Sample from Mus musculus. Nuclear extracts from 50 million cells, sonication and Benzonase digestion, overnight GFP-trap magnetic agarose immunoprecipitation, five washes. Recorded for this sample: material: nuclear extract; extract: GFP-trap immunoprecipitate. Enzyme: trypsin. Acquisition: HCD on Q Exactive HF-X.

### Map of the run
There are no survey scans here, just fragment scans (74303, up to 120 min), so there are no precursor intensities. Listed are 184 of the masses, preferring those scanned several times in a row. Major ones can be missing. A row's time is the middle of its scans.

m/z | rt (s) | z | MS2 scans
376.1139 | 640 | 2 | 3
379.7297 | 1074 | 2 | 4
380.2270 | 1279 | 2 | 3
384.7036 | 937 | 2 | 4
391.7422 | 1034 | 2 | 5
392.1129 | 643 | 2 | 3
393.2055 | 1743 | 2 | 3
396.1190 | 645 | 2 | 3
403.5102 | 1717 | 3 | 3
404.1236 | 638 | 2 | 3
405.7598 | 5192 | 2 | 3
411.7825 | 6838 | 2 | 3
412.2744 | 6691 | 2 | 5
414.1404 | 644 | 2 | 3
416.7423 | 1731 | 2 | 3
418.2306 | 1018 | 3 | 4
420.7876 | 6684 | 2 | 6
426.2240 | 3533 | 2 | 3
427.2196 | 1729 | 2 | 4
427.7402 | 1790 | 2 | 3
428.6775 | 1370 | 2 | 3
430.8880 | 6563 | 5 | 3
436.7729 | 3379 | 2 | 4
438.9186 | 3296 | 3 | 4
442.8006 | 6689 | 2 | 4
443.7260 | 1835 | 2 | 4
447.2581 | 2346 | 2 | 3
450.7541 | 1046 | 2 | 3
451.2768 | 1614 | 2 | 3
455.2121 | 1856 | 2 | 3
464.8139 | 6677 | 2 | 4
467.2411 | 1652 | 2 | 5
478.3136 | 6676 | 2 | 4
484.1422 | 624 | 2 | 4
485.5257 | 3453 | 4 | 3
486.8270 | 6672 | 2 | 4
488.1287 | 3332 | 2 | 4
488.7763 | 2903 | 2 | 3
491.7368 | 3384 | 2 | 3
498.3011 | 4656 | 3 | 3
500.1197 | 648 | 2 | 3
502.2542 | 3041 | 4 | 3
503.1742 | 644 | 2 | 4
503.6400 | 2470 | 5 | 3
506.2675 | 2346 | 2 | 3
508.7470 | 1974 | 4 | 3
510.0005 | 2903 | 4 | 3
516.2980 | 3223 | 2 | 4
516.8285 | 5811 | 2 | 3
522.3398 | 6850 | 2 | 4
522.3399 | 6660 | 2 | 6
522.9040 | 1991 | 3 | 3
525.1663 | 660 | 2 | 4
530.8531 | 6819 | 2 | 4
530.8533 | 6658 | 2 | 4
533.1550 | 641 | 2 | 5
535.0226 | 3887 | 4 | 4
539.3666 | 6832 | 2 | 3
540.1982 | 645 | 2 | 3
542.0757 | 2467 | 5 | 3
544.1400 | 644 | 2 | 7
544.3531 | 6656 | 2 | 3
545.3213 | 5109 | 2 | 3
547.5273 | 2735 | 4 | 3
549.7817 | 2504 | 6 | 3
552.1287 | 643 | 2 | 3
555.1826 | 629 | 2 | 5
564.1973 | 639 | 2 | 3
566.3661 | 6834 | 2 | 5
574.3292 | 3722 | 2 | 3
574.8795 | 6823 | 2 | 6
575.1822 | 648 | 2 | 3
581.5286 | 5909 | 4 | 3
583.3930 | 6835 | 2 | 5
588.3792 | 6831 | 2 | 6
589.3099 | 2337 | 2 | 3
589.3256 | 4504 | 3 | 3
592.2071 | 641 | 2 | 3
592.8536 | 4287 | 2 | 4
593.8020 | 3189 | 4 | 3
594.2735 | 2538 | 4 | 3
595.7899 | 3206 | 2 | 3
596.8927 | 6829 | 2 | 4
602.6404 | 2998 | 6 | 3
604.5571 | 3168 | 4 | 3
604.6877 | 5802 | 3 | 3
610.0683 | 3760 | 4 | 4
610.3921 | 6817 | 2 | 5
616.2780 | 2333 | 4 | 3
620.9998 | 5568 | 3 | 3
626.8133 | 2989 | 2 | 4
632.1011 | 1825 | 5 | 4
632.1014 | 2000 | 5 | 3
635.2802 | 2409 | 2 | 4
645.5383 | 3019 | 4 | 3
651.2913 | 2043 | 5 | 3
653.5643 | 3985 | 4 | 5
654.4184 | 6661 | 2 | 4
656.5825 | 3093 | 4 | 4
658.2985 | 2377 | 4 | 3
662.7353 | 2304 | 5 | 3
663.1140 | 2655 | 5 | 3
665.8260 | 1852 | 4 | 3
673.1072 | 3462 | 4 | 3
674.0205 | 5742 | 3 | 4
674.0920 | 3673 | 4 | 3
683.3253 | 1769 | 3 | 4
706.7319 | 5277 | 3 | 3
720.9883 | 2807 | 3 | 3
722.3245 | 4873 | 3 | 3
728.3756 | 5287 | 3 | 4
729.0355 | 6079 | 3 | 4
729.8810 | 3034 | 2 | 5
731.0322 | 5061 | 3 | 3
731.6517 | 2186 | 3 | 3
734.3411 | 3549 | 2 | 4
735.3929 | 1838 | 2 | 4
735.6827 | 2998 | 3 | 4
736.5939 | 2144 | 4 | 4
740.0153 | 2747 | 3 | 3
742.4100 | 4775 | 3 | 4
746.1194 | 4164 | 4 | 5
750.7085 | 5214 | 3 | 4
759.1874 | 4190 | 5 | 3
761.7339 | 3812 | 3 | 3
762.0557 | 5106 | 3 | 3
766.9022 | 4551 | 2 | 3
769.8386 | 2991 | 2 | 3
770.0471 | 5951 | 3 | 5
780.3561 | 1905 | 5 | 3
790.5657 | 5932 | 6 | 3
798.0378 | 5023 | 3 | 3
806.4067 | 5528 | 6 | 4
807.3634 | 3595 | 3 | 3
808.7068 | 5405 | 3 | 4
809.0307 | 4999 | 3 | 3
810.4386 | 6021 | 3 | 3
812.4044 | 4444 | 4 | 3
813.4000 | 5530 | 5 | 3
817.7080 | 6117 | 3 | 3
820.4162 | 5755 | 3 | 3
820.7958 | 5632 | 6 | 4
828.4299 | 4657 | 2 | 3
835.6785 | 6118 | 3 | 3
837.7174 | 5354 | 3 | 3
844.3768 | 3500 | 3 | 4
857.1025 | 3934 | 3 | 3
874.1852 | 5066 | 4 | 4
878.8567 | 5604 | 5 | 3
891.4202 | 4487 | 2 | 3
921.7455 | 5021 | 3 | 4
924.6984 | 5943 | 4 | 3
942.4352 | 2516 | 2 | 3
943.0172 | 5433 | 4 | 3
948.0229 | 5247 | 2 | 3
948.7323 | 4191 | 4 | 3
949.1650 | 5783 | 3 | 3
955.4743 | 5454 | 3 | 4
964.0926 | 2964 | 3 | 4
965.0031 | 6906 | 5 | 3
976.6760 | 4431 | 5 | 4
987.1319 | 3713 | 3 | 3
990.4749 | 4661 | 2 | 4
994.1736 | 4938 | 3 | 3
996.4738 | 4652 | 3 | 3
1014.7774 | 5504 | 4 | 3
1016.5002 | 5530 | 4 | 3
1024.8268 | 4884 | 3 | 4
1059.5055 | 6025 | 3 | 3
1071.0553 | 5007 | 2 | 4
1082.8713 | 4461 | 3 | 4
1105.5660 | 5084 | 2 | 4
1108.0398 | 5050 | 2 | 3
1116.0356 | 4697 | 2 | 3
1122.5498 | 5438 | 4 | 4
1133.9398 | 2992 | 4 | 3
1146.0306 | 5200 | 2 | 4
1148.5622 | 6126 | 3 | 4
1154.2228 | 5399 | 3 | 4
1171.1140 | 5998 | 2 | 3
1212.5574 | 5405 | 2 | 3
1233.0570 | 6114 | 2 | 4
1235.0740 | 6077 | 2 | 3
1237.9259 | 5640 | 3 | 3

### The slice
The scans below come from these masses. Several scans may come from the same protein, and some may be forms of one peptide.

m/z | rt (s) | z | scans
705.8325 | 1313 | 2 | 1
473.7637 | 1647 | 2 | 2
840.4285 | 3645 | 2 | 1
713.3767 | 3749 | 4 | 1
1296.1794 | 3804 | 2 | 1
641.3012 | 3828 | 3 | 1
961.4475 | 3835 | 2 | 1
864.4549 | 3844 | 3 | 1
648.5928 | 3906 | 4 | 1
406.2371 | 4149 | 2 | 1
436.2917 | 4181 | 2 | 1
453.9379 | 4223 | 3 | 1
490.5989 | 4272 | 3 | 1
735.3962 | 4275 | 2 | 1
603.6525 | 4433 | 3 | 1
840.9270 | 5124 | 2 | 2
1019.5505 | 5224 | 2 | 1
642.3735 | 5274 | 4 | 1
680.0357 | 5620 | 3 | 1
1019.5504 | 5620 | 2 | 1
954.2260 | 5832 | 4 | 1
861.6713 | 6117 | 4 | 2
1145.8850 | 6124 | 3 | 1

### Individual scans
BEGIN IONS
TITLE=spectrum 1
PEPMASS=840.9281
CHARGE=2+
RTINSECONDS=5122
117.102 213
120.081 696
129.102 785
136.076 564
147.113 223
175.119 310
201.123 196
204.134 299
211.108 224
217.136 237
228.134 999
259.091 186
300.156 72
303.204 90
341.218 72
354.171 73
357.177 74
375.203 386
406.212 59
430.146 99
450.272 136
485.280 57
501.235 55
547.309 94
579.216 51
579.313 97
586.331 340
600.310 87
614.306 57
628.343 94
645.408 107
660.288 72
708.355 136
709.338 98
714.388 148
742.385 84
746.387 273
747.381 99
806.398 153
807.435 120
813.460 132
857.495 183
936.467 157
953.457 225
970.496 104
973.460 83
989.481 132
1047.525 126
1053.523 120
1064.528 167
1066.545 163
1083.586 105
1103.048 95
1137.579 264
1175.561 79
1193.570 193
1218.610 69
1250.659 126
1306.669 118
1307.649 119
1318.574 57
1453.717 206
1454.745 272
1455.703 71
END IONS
Fragment ions: imm. F 120.081 | y1-H2O 129.102 | y1 147.113 | y2 204.134 | b2-NH3 211.108 | b2 228.134 | y3 303.204 | int(QEV) 357.177 | b3 375.203 | y4 450.272 | y5 579.313 | b5-NH3 600.310 | y6 708.355 | y8 936.467 | y9 1064.528 | y10-H2O 1175.561 | y10 1193.570 | y12 1453.717
Matches:
1. VQFLEQEVEEFVGK: very strong, 99%
Protein: BAG family molecular chaperone regulator 4 (Bag4, Q8CI61)

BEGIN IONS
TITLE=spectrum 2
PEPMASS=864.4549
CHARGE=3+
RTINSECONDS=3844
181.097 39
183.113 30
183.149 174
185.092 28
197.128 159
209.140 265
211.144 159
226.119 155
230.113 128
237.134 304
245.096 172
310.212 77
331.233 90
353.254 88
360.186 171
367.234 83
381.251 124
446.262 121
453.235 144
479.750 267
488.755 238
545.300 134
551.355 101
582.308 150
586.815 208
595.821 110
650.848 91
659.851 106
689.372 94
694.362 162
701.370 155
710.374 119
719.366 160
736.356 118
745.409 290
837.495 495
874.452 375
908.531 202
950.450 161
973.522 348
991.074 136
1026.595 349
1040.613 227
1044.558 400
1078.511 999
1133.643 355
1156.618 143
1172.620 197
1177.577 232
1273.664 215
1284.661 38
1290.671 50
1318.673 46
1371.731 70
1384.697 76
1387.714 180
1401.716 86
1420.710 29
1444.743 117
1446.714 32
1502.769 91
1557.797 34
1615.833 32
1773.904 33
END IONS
Fragment ions: a2 209.140 | int(TQ) 230.113 | b2 237.134 | y3 331.233 | b6(2+) 360.186 | y4 446.262 | b8(2+) 453.235 | b9-H2O(2+) 479.750 | b9(2+) 488.755 | b10(2+) 545.300 | b5 582.308 | y11(2+) 586.815 | b11(2+) 595.821 | b12-H2O(2+) 650.848 | b12(2+) 659.851 | y13(2+) 701.370 | b13(2+) 710.374 | b6 719.366 | y7 745.409 | y8 874.452 | y9 973.522 | y10 1044.558 | y11 1172.620 | y12 1273.664 | y13-NH3 1384.697 | y13 1401.716 | y14 1502.769
Matches:
1. HVMTLHVSALTQTQAVEGEIDLAK: very strong, 99%
Protein: DNA replication licensing factor MCM5 (Mcm5, P49718)

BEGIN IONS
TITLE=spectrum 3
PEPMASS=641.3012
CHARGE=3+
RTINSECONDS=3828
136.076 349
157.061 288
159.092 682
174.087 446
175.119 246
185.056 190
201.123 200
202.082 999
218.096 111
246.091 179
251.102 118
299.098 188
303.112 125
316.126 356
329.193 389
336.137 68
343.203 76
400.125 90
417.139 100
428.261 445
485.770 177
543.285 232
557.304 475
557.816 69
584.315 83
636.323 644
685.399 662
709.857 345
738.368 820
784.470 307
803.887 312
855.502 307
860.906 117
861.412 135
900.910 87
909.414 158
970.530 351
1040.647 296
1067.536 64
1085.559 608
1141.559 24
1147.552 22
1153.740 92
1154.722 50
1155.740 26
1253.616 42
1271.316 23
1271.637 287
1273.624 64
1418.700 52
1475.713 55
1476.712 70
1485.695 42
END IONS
Fragment ions: imm. W 159.092 | a2 174.087 | y1 175.119 | b2-NH3 185.056 | b2 202.082 | int(NM-CO) 218.096 | int(NM) 246.091 | b3-NH3 299.098 | int(NMG) 303.112 | b3 316.126 | y3 329.193 | int(MGF) 336.137 | y6(2+) 343.203 | int(WDD) 417.139 | y4 428.261 | y9(2+) 485.770 | y10(2+) 543.285 | y5 557.304 | y11(2+) 636.323 | y6 685.399 | y12(2+) 709.857 | y13(2+) 738.368 | y7 784.470 | y14(2+) 803.887 | y8 855.502 | y15(2+) 860.906 | y15(2+)+i 861.412 | y9 970.530 | y10 1085.559 | y11-H2O 1253.616 | y11 1271.637 | y12 1418.700
Matches:
1. NSNMGFWDDAVKEVGPR: very strong, 99%
Protein: GRB10-interacting GYF protein 2 (Gigyf2, Q6Y7W8)

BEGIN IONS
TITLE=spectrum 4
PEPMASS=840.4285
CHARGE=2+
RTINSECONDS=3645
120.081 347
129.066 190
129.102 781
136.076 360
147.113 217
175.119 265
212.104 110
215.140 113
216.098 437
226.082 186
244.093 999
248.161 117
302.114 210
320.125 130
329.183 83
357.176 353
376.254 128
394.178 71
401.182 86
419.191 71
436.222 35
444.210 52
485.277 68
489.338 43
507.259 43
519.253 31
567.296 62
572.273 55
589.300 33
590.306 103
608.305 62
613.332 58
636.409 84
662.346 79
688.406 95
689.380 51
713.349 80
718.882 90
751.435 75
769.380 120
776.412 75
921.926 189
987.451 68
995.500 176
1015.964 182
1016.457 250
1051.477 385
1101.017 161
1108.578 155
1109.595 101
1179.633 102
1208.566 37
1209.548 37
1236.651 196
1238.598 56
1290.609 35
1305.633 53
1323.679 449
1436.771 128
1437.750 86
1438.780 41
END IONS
Fragment ions: imm. F 120.081 | int(GA) 129.066 | y1-H2O 129.102 | y1 147.113 | a2 216.098 | b2-H2O 226.082 | b2 244.093 | y2 248.161 | a3 329.183 | b3 357.176 | y3 376.254 | b4 444.210 | y4 489.338 | b6 572.273 | y10(2+) 590.306 | y5 636.409 | y12(2+) 662.346 | y13(2+) 718.882 | y6 751.435 | y8 995.500 | y9 1108.578 | y10 1179.633 | y11 1236.651 | y12 1323.679 | y13 1436.771
Matches:
1. NEISGALEDDFLKTK: very strong, 99%
Protein: NKAP domain containing 1 (Nkapd1, E9PUQ3)

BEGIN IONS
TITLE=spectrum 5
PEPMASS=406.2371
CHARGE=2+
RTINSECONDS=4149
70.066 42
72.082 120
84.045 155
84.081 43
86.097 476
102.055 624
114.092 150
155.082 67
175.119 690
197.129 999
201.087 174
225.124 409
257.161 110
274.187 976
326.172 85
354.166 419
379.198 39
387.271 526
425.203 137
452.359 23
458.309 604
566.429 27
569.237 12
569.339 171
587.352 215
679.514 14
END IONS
Fragment ions: imm. V 72.082 | a1 84.045 | imm. L/I 86.097 | imm. E 102.055 | y1 175.119 | a2 197.129 | int(EA) 201.087 | b2 225.124 | y2-NH3 257.161 | y2 274.187 | a3 326.172 | b3 354.166 | y3 387.271 | b4 425.203 | y4 458.309 | y5-H2O 569.339 | y5 587.352
Matches:
1. (pyro)-QLEAIVR: very strong, 99%
Protein: DNA replication licensing factor MCM5 (Mcm5, P49718)

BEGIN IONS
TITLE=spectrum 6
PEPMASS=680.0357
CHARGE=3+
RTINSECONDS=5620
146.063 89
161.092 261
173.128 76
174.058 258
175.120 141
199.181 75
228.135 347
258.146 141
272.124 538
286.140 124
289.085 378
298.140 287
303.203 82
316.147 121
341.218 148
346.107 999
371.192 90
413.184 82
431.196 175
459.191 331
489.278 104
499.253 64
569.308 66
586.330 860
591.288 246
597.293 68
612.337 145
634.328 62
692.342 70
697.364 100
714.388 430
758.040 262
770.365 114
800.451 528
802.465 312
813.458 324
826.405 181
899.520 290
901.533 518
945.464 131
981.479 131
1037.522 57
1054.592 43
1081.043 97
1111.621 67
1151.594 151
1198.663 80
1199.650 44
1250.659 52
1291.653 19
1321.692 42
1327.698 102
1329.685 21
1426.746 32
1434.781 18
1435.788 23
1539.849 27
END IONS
Fragment ions: y1 175.120 | b5 499.253 | b6 612.337 | y6 770.365 | y11 1327.698 | y13 1539.849
Matches:
1. NTSPVLVTVMLLFM(ox)LGMR: weak, 60%
2. NTSPVLVTVMLLFMLGM(ox)R: very weak, 20%
3. NTSPVLVTVM(ox)LLFMLGMR: very weak, 10%
The doubt is over which residue is modified.
Protein: T cell receptor alpha variable 6-4 (Trav6-4, A0A075B6B4)

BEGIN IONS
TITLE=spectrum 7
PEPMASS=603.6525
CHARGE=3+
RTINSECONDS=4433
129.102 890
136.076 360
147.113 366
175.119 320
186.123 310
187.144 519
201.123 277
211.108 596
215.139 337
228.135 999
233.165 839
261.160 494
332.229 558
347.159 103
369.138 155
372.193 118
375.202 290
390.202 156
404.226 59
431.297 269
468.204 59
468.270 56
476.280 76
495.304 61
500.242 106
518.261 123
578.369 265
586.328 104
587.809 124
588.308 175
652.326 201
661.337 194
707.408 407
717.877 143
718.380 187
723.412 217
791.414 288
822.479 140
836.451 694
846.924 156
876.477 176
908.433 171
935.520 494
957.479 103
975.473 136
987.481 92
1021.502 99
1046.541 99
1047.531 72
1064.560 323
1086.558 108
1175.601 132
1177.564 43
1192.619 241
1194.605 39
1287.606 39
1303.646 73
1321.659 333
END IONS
Relative to scan 1, this peptide measures about 128.09 Da heavier. Recurring here: scan 1's b2, b3 and y1. Shifted by that mass: that scan's y2 to 332.229 (y3 here), y3 to 431.297 (y4 here), y4 to 578.369 (y5 here), y5 to 707.408 (y6 here), y6 to 836.451 (y7 here).
Fragment ions: y1-H2O 129.102 | y1 147.113 | int(GK) 186.123 | b2-NH3 211.108 | b2 228.135 | int(FL-CO) 233.165 | int(FL) 261.160 | y3 332.229 | int(FLE-H2O) 372.193 | b3 375.202 | int(FLE) 390.202 | y4 431.297 | int(QFLE) 518.261 | y5 578.369 | y10-H2O(2+) 587.809 | y10-H2O(2+)+i 588.308 | y11-H2O(2+) 652.326 | y11(2+) 661.337 | y6 707.408 | y12(2+) 717.877 | y12(2+)+i 718.380 | y13(2+) 791.414 | y7 836.451 | y14-NH3(2+) 846.924 | y8 935.520 | y9-H2O 1046.541 | y9-NH3 1047.531 | y9 1064.560 | y10-NH3 1175.601 | y10 1192.619 | y11-H2O 1303.646 | y11 1321.659
Matches:
1. VQFLEQEVEEFVGKK: very strong, 99%
Protein: BAG family molecular chaperone regulator 4 (Bag4, Q8CI61)

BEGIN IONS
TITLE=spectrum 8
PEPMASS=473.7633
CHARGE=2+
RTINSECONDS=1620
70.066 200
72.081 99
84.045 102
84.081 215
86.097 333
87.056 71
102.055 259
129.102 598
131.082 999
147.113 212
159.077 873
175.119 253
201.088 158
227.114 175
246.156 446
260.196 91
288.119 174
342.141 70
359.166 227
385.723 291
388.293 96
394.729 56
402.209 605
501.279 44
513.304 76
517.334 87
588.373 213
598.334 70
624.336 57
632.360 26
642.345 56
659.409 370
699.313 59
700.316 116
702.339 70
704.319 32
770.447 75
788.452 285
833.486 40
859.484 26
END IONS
Fragment ions: imm. E-H2O 84.045 | imm. K-NH3 84.081 | imm. L/I 86.097 | imm. E 102.055 | y1-H2O 129.102 | a2 131.082 | y1 147.113 | b2 159.077 | int(AE) 201.088 | y2 260.196 | b3 288.119 | y7-H2O(2+) 385.723 | y3 388.293 | y7(2+) 394.729 | y4 517.334 | y5 588.373 | y6 659.409 | y7-H2O 770.447 | y7 788.452 | y8 859.484
Matches:
1. SAEAAEKLK: very strong, 99%
Protein: DNA replication licensing factor MCM5 (Mcm5, P49718)

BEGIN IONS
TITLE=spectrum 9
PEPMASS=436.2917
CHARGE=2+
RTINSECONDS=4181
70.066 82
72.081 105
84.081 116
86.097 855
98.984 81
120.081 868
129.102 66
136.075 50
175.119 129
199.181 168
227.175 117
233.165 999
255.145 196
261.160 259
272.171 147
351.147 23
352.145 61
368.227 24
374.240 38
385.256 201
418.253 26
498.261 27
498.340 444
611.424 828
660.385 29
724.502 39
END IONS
Fragment ions: imm. P 70.066 | imm. L/I 86.097 | imm. F 120.081 | y1 175.119 | int(II-CO) 199.181 | int(II) 227.175 | a2 233.165 | y2-NH3 255.145 | b2 261.160 | y2 272.171 | y3-NH3 368.227 | b3 374.240 | y3 385.256 | y4 498.340 | y5 611.424 | y6 724.502
Matches:
1. FIIIIPR: very strong, 99%
Protein: Nonsense-mediated mRNA decay factor SMG5 (Smg5, Q6ZPY2)

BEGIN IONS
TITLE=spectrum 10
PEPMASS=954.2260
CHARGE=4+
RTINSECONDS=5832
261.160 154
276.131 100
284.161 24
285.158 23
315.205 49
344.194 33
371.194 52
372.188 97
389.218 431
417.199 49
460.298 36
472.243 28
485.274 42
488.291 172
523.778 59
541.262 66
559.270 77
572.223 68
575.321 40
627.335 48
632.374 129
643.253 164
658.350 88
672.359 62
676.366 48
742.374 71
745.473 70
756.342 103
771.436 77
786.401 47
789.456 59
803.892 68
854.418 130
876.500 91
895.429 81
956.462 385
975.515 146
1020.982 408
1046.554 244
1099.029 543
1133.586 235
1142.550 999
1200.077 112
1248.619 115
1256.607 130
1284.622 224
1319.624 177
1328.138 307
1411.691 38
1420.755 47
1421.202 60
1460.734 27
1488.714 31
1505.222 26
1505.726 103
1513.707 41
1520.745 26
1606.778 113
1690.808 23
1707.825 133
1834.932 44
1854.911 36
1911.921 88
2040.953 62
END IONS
Fragment ions: b2 261.160 | int(GNL) 285.158 | int(LDAA) 371.194 | b3-NH3 372.188 | b3 389.218 | int(STLD) 417.199 | b4 488.291 | b5 575.321 | y5 632.374 | b6-H2O 658.350 | b6 676.366 | b7-H2O 771.436 | b7 789.456 | y13(2+) 803.892 | y14(2+) 854.418 | y7 876.500 | y16(2+) 956.462 | b9 975.515 | y17(2+) 1020.982 | b10 1046.554 | y19(2+) 1099.029 | y9 1133.586 | y20(2+) 1142.550 | y10 1248.619 | y23(2+) 1284.622 | y24-NH3(2+) 1319.624 | y24(2+) 1328.138 | y26-NH3(2+) 1411.691 | y12-NH3 1488.714 | y12 1505.726 | y13 1606.778 | y14-NH3 1690.808 | y14 1707.825 | y15 1854.911 | y16 1911.921 | y17 2040.953
Matches:
1. LFQVSTLDAALSGNLSGVEGFTTQEDQEMLSRIEK: very strong, 99%
Protein: DNA replication licensing factor MCM5 (Mcm5, P49718)

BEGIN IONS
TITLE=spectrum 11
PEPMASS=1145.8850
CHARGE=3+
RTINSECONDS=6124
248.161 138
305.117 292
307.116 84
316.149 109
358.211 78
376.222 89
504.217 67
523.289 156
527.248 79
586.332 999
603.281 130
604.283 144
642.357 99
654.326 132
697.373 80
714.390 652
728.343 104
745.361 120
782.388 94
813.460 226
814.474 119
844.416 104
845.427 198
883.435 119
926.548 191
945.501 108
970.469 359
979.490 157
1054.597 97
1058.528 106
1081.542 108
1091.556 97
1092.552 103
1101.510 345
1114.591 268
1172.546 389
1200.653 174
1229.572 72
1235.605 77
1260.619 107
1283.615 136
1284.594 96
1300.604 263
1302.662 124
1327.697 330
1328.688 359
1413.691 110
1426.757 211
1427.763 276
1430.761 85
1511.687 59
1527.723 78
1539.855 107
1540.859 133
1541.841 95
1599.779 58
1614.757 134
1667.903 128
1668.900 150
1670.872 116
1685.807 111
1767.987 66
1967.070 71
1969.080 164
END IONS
Fragment ions: y2 248.161 | b3 316.149 | y3-H2O 358.211 | y3 376.222 | y4 523.289 | int(PDSLN) 527.248 | y5 654.326 | b7 728.343 | y6 782.388 | y7 883.435 | y8 970.469 | y9 1101.510 | y10 1172.546 | y24-NH3(2+) 1260.619 | y11 1300.604 | y12 1413.691 | y13 1527.723 | y14 1614.757 | y15 1685.807
Matches:
1. SEVPDSLNGPLGPSEASIASNLQAMSTQMFQTK: very strong, 99%
Protein: Nonsense-mediated mRNA decay factor SMG5 (Smg5, Q6ZPY2)

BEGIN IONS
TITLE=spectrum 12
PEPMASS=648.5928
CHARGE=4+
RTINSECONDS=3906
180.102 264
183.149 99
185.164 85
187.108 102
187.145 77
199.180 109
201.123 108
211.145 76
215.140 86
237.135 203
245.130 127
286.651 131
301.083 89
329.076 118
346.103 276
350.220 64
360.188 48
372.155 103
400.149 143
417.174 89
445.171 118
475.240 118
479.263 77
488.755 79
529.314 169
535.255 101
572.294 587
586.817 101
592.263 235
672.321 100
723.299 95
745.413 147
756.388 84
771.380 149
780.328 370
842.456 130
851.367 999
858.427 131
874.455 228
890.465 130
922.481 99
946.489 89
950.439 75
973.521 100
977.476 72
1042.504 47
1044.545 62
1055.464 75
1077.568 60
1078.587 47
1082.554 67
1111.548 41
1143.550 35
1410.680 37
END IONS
Same neutral mass as scan 2, in a different charge state. Shared peaks include scan 2's b2, b6(2+), b9(2+), y7, y8, y9 and y11(2+).
Fragment ions: y2-NH3 201.123 | b2 237.135 | b6(2+) 360.188 | b9(2+) 488.755 | y11(2+) 586.817 | y7 745.413 | y8 874.455 | y9 973.521
Matches:
1. HVMTLHVSALTQTQAVEGEIDLAK: strong, 90%
Protein: DNA replication licensing factor MCM5 (Mcm5, P49718)

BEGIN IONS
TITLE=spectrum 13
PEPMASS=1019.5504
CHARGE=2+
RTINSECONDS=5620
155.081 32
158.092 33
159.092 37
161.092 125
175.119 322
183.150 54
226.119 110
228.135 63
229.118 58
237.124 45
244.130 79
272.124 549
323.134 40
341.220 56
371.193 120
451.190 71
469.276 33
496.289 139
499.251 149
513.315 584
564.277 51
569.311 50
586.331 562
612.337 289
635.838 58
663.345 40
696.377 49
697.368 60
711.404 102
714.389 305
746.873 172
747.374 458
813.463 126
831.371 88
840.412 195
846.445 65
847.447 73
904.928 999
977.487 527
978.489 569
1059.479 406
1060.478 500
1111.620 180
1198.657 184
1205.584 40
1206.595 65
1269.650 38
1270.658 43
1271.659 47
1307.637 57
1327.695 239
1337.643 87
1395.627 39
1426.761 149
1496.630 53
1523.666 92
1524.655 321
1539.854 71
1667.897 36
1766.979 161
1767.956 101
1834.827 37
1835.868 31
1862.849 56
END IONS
Fragment ions: y1-NH3 158.092 | y1 175.119 | b5 499.251 | b6 612.337 | b7 711.404 | y11 1327.695 | y12 1426.761 | y13 1539.854
Matches:
1. NTSPVLVTVM(ox)LLFMLGMR: very weak, 35%
2. NTSPVLVTVMLLFM(ox)LGMR: very weak, 20%
The doubt is over which residue is modified.
Protein: T cell receptor alpha variable 6-4 (Trav6-4, A0A075B6B4), if the peptide is right

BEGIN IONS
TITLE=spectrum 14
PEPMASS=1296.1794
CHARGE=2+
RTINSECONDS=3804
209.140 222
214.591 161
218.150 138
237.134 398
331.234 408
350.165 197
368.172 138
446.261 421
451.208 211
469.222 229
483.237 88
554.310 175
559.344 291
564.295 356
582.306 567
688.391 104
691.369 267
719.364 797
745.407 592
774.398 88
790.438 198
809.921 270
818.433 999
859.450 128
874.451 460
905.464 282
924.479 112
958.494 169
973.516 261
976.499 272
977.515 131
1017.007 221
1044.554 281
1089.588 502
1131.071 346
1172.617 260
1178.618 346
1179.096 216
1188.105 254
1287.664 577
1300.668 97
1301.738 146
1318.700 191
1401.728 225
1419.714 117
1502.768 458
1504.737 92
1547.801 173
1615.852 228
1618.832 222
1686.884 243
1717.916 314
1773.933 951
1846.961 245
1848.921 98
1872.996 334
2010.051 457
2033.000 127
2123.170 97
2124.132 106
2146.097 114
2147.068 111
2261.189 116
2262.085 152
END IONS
Same neutral mass as scan 2, in a different charge state. The peaks in common include that scan's y4, y7, y8, y9, y10, y11, y13 and y14.
Fragment ions: a2 209.140 | y2 218.150 | b2 237.134 | y3 331.234 | b3-H2O 350.165 | b3 368.172 | y4 446.261 | b4-H2O 451.208 | b4 469.222 | int(MTLH) 483.237 | a5 554.310 | y5 559.344 | b5-H2O 564.295 | b5 582.306 | y6 688.391 | a6 691.369 | b6 719.364 | y7 745.407 | b14(2+) 774.398 | a7 790.438 | b15(2+) 809.921 | b7 818.433 | b16(2+) 859.450 | y8 874.451 | b8 905.464 | b9-H2O 958.494 | y9 973.516 | b9 976.499 | b19(2+) 1017.007 | y10 1044.554 | b10 1089.588 | b21(2+) 1131.071 | y11 1172.617 | b22-NH3(2+) 1179.096 | p-NH3(2+) 1287.664 | b12-H2O 1300.668 | b12 1318.700 | y13 1401.728 | y14 1502.768 | b14 1547.801 | y15 1615.852 | b15 1618.832 | y16 1686.884 | b16 1717.916 | y17 1773.933 | b17 1846.961 | y18 1872.996 | y19 2010.051 | b19 2033.000 | b20 2146.097
Matches:
1. HVMTLHVSALTQTQAVEGEIDLAK: very strong, 99%
Protein: DNA replication licensing factor MCM5 (Mcm5, P49718)

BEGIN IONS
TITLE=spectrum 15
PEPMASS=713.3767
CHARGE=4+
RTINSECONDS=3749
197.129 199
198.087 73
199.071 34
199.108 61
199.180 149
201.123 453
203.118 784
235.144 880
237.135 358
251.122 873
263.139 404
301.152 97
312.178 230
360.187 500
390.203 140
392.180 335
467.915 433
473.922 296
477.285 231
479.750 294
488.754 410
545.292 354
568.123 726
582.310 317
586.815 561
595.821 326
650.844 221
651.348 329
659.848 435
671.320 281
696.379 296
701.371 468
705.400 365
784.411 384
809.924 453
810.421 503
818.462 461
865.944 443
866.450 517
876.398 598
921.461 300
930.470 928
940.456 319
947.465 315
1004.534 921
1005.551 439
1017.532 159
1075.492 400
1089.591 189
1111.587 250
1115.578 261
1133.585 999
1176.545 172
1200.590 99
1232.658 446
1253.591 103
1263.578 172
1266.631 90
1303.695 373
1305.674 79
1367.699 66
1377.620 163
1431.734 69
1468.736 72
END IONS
Against scan 14, this peptide measures about 259.13 Da heavier. Shared peaks include that scan's b2, b5, b10 and b15(2+). Shifted by that mass: that scan's y2 to 477.285 (y4 here), y4 to 705.400 (y6 here), y7 to 1004.534 (y9 here), y8 to 1133.585 (y10 here), y9 to 1232.658 (y11 here).
Fragment ions: b2 237.135 | int(TQA) 301.152 | b6(2+) 360.187 | b13(3+) 473.922 | y4 477.285 | b9-H2O(2+) 479.750 | b9(2+) 488.754 | b10(2+) 545.292 | b5 582.310 | b11-H2O(2+) 586.815 | b11(2+) 595.821 | b12-H2O(2+) 650.844 | b12-NH3(2+) 651.348 | b12(2+) 659.848 | b13-H2O(2+) 701.371 | y6 705.400 | b15(2+) 809.924 | b15(2+)+i 810.421 | y9 1004.534 | b10 1089.591 | y10-H2O 1115.578 | y10 1133.585 | y11 1232.658 | y12 1303.695 | y13 1431.734
Matches:
1. HVMTLHVSALTQTQAVEGEIDLAKMK: very strong, 99%
Protein: DNA replication licensing factor MCM5 (Mcm5, P49718)

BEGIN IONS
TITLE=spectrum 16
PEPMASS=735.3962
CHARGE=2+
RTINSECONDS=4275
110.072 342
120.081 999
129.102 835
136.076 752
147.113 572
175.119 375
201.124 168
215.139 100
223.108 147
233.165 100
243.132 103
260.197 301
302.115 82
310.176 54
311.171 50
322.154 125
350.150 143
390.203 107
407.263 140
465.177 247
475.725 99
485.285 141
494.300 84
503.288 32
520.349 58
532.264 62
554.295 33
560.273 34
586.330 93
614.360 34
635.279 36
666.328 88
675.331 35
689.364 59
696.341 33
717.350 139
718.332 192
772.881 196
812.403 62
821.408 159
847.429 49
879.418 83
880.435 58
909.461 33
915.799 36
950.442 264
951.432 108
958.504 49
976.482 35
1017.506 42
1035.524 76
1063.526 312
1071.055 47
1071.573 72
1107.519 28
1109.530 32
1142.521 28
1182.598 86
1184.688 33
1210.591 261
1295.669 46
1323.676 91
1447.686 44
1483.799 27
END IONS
Fragment ions: imm. F 120.081 | y1-H2O 129.102 | imm. Y 136.076 | y1 147.113 | y2 260.197 | y3 407.263 | b8(2+) 475.725 | y4 520.349 | b9(2+) 532.264 | b5 635.279 | b8 950.442 | a9 1035.524 | b9 1063.526 | a10 1182.598 | b10 1210.591 | b11 1323.676
Matches:
1. YGREEMLALFLK: very strong, 99%
Protein: GRB10-interacting GYF protein 2 (Gigyf2, Q6Y7W8)

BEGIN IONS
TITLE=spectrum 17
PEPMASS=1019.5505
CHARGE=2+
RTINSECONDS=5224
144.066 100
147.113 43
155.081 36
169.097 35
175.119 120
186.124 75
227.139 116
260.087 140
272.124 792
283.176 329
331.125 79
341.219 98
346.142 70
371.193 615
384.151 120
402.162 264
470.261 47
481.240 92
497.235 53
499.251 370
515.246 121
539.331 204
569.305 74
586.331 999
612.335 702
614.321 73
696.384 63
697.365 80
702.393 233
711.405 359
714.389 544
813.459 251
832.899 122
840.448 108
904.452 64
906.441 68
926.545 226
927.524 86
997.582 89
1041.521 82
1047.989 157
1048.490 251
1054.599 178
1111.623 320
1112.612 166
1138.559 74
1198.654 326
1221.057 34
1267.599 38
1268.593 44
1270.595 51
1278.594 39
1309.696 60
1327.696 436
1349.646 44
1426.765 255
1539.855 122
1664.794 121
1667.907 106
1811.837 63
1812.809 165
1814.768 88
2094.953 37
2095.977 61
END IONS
Fragment ions: y1 175.119 | b5-H2O 481.240 | b5 499.251 | b6 612.335 | b7 711.405 | y11-H2O 1309.696 | y11 1327.696 | y12 1426.765 | y13 1539.855
Matches:
1. NTSPVLVTVM(ox)LLFMLGMR: weak, 45%
2. NTSPVLVTVMLLFM(ox)LGMR: very weak, 10%
The doubt is over which residue is modified.
Protein: T cell receptor alpha variable 6-4 (Trav6-4, A0A075B6B4), if the peptide is right

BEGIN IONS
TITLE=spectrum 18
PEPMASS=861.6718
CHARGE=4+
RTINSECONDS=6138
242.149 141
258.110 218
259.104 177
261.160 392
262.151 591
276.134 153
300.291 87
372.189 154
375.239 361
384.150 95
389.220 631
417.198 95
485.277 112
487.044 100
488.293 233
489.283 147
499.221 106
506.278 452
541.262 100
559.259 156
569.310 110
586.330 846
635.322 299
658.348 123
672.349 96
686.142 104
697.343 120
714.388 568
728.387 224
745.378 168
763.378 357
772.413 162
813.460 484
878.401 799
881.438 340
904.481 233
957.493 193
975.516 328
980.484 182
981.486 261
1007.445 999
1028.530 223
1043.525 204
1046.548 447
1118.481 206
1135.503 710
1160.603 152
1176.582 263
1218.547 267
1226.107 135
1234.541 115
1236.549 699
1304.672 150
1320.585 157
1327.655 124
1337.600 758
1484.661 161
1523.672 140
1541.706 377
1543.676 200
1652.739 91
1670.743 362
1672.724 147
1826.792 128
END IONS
Against scan 10, the neutral mass is about 370.22 Da lighter. Shared peaks include scan 10's b2, b3, b4, b9 and b10. Moved by the same mass: that scan's y5 to 262.151 (y2 here), y7 to 506.278 (y4 here), y9 to 763.378 (y6 here), y10 to 878.401 (y7 here), y12 to 1135.503 (y9 here).
Fragment ions: int(QE) 258.110 | int(SGN) 259.104 | b2 261.160 | y2 262.151 | int(FQ) 276.134 | b3-NH3 372.189 | y3 375.239 | b3 389.220 | int(STLD) 417.198 | b4 488.293 | y4 506.278 | y9-H2O(2+) 559.259 | y5 635.322 | b6-H2O 658.348 | y6-H2O 745.378 | y6 763.378 | b7-NH3 772.413 | y7 878.401 | b8 904.481 | b9-H2O 957.493 | b9 975.516 | y8 1007.445 | b10-H2O 1028.530 | b10 1046.548 | y9-NH3 1118.481 | y9 1135.503 | y10-H2O 1218.547 | y10 1236.549 | y11-NH3 1320.585 | y11 1337.600 | y12 1484.661 | y13-H2O 1523.672 | y13 1541.706 | y14-H2O 1652.739 | y14 1670.743 | y16 1826.792
Matches:
1. LFQVSTLDAALSGNLSGVEGFTTQEDQEMLSR: very strong, 99%
Protein: DNA replication licensing factor MCM5 (Mcm5, P49718)

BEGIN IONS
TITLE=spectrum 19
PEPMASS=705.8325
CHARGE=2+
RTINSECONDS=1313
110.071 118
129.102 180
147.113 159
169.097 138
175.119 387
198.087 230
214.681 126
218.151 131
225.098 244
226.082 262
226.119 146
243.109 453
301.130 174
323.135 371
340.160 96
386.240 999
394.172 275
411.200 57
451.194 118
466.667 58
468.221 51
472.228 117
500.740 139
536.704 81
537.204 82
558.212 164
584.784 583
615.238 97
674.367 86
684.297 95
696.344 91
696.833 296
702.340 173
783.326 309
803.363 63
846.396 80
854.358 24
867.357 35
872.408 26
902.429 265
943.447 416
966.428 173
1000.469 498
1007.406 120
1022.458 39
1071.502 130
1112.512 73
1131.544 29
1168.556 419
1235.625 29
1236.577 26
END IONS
Fragment ions: y1-H2O 129.102 | y1 147.113 | int(PA) 169.097 | y2 218.151 | b2-H2O 225.098 | b2-NH3 226.082 | int(PAG) 226.119 | b2 243.109 | b3-NH3 323.135 | b3 340.160 | y4 386.240 | b4-NH3 394.172 | b4 411.200 | b5-NH3 451.194 | b5 468.221 | y11(2+) 472.228 | y12(2+) 500.740 | y14(2+) 584.784 | p-H2O(2+) 696.833 | y8 702.340 | y10 846.396 | y11 943.447 | y12 1000.469 | b12-H2O 1007.406 | y13 1071.502 | y14 1168.556
Matches:
1. QNPAGPGSSGGDPAAK: very strong, 99%
Protein: PRKC apoptosis WT1 regulator protein (Pawr, Q925B0)

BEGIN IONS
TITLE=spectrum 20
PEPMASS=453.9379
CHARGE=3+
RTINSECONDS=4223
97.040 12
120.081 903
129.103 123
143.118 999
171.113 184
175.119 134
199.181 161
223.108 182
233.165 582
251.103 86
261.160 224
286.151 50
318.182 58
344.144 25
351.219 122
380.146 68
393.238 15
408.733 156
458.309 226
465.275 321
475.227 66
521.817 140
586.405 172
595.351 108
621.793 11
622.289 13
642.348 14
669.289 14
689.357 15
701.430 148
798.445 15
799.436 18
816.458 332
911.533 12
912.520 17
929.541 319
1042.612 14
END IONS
Fragment ions: imm. F 120.081 | a2 143.118 | b2 171.113 | y1 175.119 | int(LF-CO) 233.165 | int(LF) 261.160 | b3 318.182 | int(IDD) 344.144 | y6(2+) 351.219 | y7(2+) 408.733 | y4 458.309 | y8(2+) 465.275 | y9(2+) 521.817 | y5 586.405 | y10(2+) 595.351 | y6 701.430 | y7-H2O 798.445 | y7-NH3 799.436 | y7 816.458 | y8-H2O 911.533 | y8-NH3 912.520 | y8 929.541
Matches:
1. GLFIIDDKGILR: very strong, 99%
Protein: Peroxiredoxin-1 (Prdx1, P35700)

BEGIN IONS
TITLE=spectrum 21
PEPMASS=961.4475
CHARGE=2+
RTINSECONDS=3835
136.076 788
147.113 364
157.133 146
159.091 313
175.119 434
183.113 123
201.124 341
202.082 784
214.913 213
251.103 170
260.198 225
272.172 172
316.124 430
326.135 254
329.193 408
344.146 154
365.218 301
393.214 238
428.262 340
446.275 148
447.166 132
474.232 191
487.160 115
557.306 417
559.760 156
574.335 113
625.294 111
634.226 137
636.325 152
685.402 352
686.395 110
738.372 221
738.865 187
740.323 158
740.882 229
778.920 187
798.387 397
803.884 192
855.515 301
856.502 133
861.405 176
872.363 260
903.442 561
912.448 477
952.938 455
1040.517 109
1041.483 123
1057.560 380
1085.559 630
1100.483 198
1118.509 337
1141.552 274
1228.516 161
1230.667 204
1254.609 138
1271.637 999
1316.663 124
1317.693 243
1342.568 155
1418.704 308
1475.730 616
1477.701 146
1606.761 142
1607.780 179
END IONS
The same neutral mass as scan 3, in a different charge state and at about the same time. Shared peaks include that scan's y6, y8, y10, y11, y11(2+), y12, y13(2+) and y14(2+).
Fragment ions: imm. W 159.091 | y1 175.119 | b2 202.082 | y2 272.172 | b3 316.124 | y3 329.193 | y4 428.262 | b4 447.166 | b5-NH3 487.160 | y5 557.306 | b6-NH3 634.226 | y11(2+) 636.325 | y6 685.402 | y13(2+) 738.372 | y14(2+) 803.884 | y8 855.515 | p-NH3(2+) 952.938 | y10 1085.559 | y11-NH3 1254.609 | y11 1271.637 | y12 1418.704 | y13 1475.730 | y14 1606.761
Matches:
1. NSNMGFWDDAVKEVGPR: very strong, 99%
Protein: GRB10-interacting GYF protein 2 (Gigyf2, Q6Y7W8)

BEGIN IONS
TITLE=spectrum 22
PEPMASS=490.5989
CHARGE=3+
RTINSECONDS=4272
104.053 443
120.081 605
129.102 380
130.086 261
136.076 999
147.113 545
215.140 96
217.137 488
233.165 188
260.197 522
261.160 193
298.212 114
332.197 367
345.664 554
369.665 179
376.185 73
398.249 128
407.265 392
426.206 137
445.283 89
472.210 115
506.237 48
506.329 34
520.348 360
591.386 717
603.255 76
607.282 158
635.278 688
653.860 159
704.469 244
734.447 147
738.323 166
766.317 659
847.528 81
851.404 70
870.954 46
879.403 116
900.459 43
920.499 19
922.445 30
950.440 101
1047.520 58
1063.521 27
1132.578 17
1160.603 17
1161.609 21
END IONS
The same neutral mass as scan 16, at another charge and at about the same time. Shared peaks include that scan's b5, b8, b9, y1, y2, y3 and y4.
Fragment ions: imm. M 104.053 | imm. F 120.081 | y1-H2O 129.102 | y1-NH3 130.086 | imm. Y 136.076 | y1 147.113 | int(LF-CO) 233.165 | y2 260.197 | int(LF) 261.160 | int(LAL) 298.212 | int(ALF) 332.197 | y3 407.265 | int(LALF) 445.283 | b4 506.237 | y4 520.348 | y5 591.386 | a5 607.282 | b5 635.278 | y11(2+) 653.860 | y6 704.469 | a6 738.323 | b6 766.317 | a7 851.404 | b7 879.403 | a8 922.445 | b8 950.440 | b9 1063.521
Matches:
1. YGREEMLALFLK: very strong, 99%
Protein: GRB10-interacting GYF protein 2 (Gigyf2, Q6Y7W8)

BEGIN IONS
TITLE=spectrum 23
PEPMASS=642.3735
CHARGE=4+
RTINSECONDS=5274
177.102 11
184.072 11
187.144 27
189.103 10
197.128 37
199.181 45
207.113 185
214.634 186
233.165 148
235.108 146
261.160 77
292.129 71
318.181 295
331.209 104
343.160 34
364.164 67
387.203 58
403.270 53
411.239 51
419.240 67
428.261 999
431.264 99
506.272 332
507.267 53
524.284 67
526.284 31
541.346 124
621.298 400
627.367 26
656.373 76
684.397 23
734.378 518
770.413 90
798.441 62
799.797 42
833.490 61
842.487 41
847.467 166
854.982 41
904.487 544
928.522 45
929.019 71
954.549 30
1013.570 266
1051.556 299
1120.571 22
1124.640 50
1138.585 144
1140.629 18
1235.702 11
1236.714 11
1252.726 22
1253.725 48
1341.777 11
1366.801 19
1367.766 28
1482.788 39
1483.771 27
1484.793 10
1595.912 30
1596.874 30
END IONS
Fragment ions: y4(2+) 214.634 | b3 318.181 | y3 331.209 | int(IND) 343.160 | a4 403.270 | y4-NH3 411.239 | y4 428.261 | b4 431.264 | y5 541.346 | y6 656.373 | y7 770.413 | b15-H2O(2+) 833.490 | b15(2+) 842.487 | y17(2+) 954.549 | b18(2+) 1013.570 | b12 1341.777
Matches:
1. GLFIIDDKGILRQITINDLPVGR: strong, 90%
Protein: Peroxiredoxin-1 (Prdx1, P35700)
Probably mixed in: FSFGLLDSPFR, 2+, precursor 643.33. Ions: b2 235.108 | y3 419.240 | y4 506.272 | y5 621.298 | y6 734.378 | y7 847.467 | y8 904.487 | y9 1051.556 | y10 1138.585

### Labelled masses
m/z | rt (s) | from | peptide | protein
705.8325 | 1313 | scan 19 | QNPAGPGSSGGDPAAK | Pawr
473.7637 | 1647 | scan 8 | SAEAAEKLK | Mcm5
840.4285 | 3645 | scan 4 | NEISGALEDDFLKTK | Nkapd1
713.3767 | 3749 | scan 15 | HVMTLHVSALTQTQAVEGEIDLAKMK | Mcm5
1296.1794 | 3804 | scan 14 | HVMTLHVSALTQTQAVEGEIDLAK | Mcm5
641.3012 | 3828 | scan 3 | NSNMGFWDDAVKEVGPR | Gigyf2
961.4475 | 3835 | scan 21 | NSNMGFWDDAVKEVGPR | Gigyf2
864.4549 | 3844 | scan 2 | HVMTLHVSALTQTQAVEGEIDLAK | Mcm5
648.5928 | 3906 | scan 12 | HVMTLHVSALTQTQAVEGEIDLAK | Mcm5
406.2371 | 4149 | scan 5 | (pyro)-QLEAIVR | Mcm5
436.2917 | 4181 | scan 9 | FIIIIPR | Smg5
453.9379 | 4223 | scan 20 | GLFIIDDKGILR | Prdx1
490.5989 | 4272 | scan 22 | YGREEMLALFLK | Gigyf2
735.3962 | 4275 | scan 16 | YGREEMLALFLK | Gigyf2
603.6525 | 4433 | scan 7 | VQFLEQEVEEFVGKK | Bag4
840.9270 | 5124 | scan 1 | VQFLEQEVEEFVGK | Bag4
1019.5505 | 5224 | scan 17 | NTSPVLVTVM(ox)LLFMLGMR (only a guess) | Trav6-4, if the peptide is right
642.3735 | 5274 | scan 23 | GLFIIDDKGILRQITINDLPVGR | Prdx1
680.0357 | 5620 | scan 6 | NTSPVLVTVMLLFM(ox)LGMR (site uncertain) | Trav6-4
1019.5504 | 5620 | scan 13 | NTSPVLVTVM(ox)LLFMLGMR (only a guess) | Trav6-4, if the peptide is right
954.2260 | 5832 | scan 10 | LFQVSTLDAALSGNLSGVEGFTTQEDQEMLSRIEK | Mcm5
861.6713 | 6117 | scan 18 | LFQVSTLDAALSGNLSGVEGFTTQEDQEMLSR | Mcm5
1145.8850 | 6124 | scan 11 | SEVPDSLNGPLGPSEASIASNLQAMSTQMFQTK | Smg5

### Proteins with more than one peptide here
- Scans 1 and 7: 2 peptides of BAG family molecular chaperone regulator 4 (Bag4, Q8CI61). These scans cover residues 390-404 of its 457 residues.
- Scans 2, 5, 8, 10, 12, 14, 15 and 18: 6 peptides of DNA replication licensing factor MCM5 (Mcm5, P49718). These scans cover residues 535-560, 575-583, 612-618 and 643-677 of its 734 residues.
- Scans 3, 16, 21 and 22: 2 peptides of GRB10-interacting GYF protein 2 (Gigyf2, Q6Y7W8). These scans cover residues 43-54 and 1079-1095 of its 1291 residues.
- Scans 9 and 11: 2 peptides of Nonsense-mediated mRNA decay factor SMG5 (Smg5, Q6ZPY2). These scans cover residues 547-579 and 881-887 of its 1017 residues.
- Scans 20 and 23: 2 peptides of Peroxiredoxin-1 (Prdx1, P35700). These scans cover residues 129-151 of its 199 residues.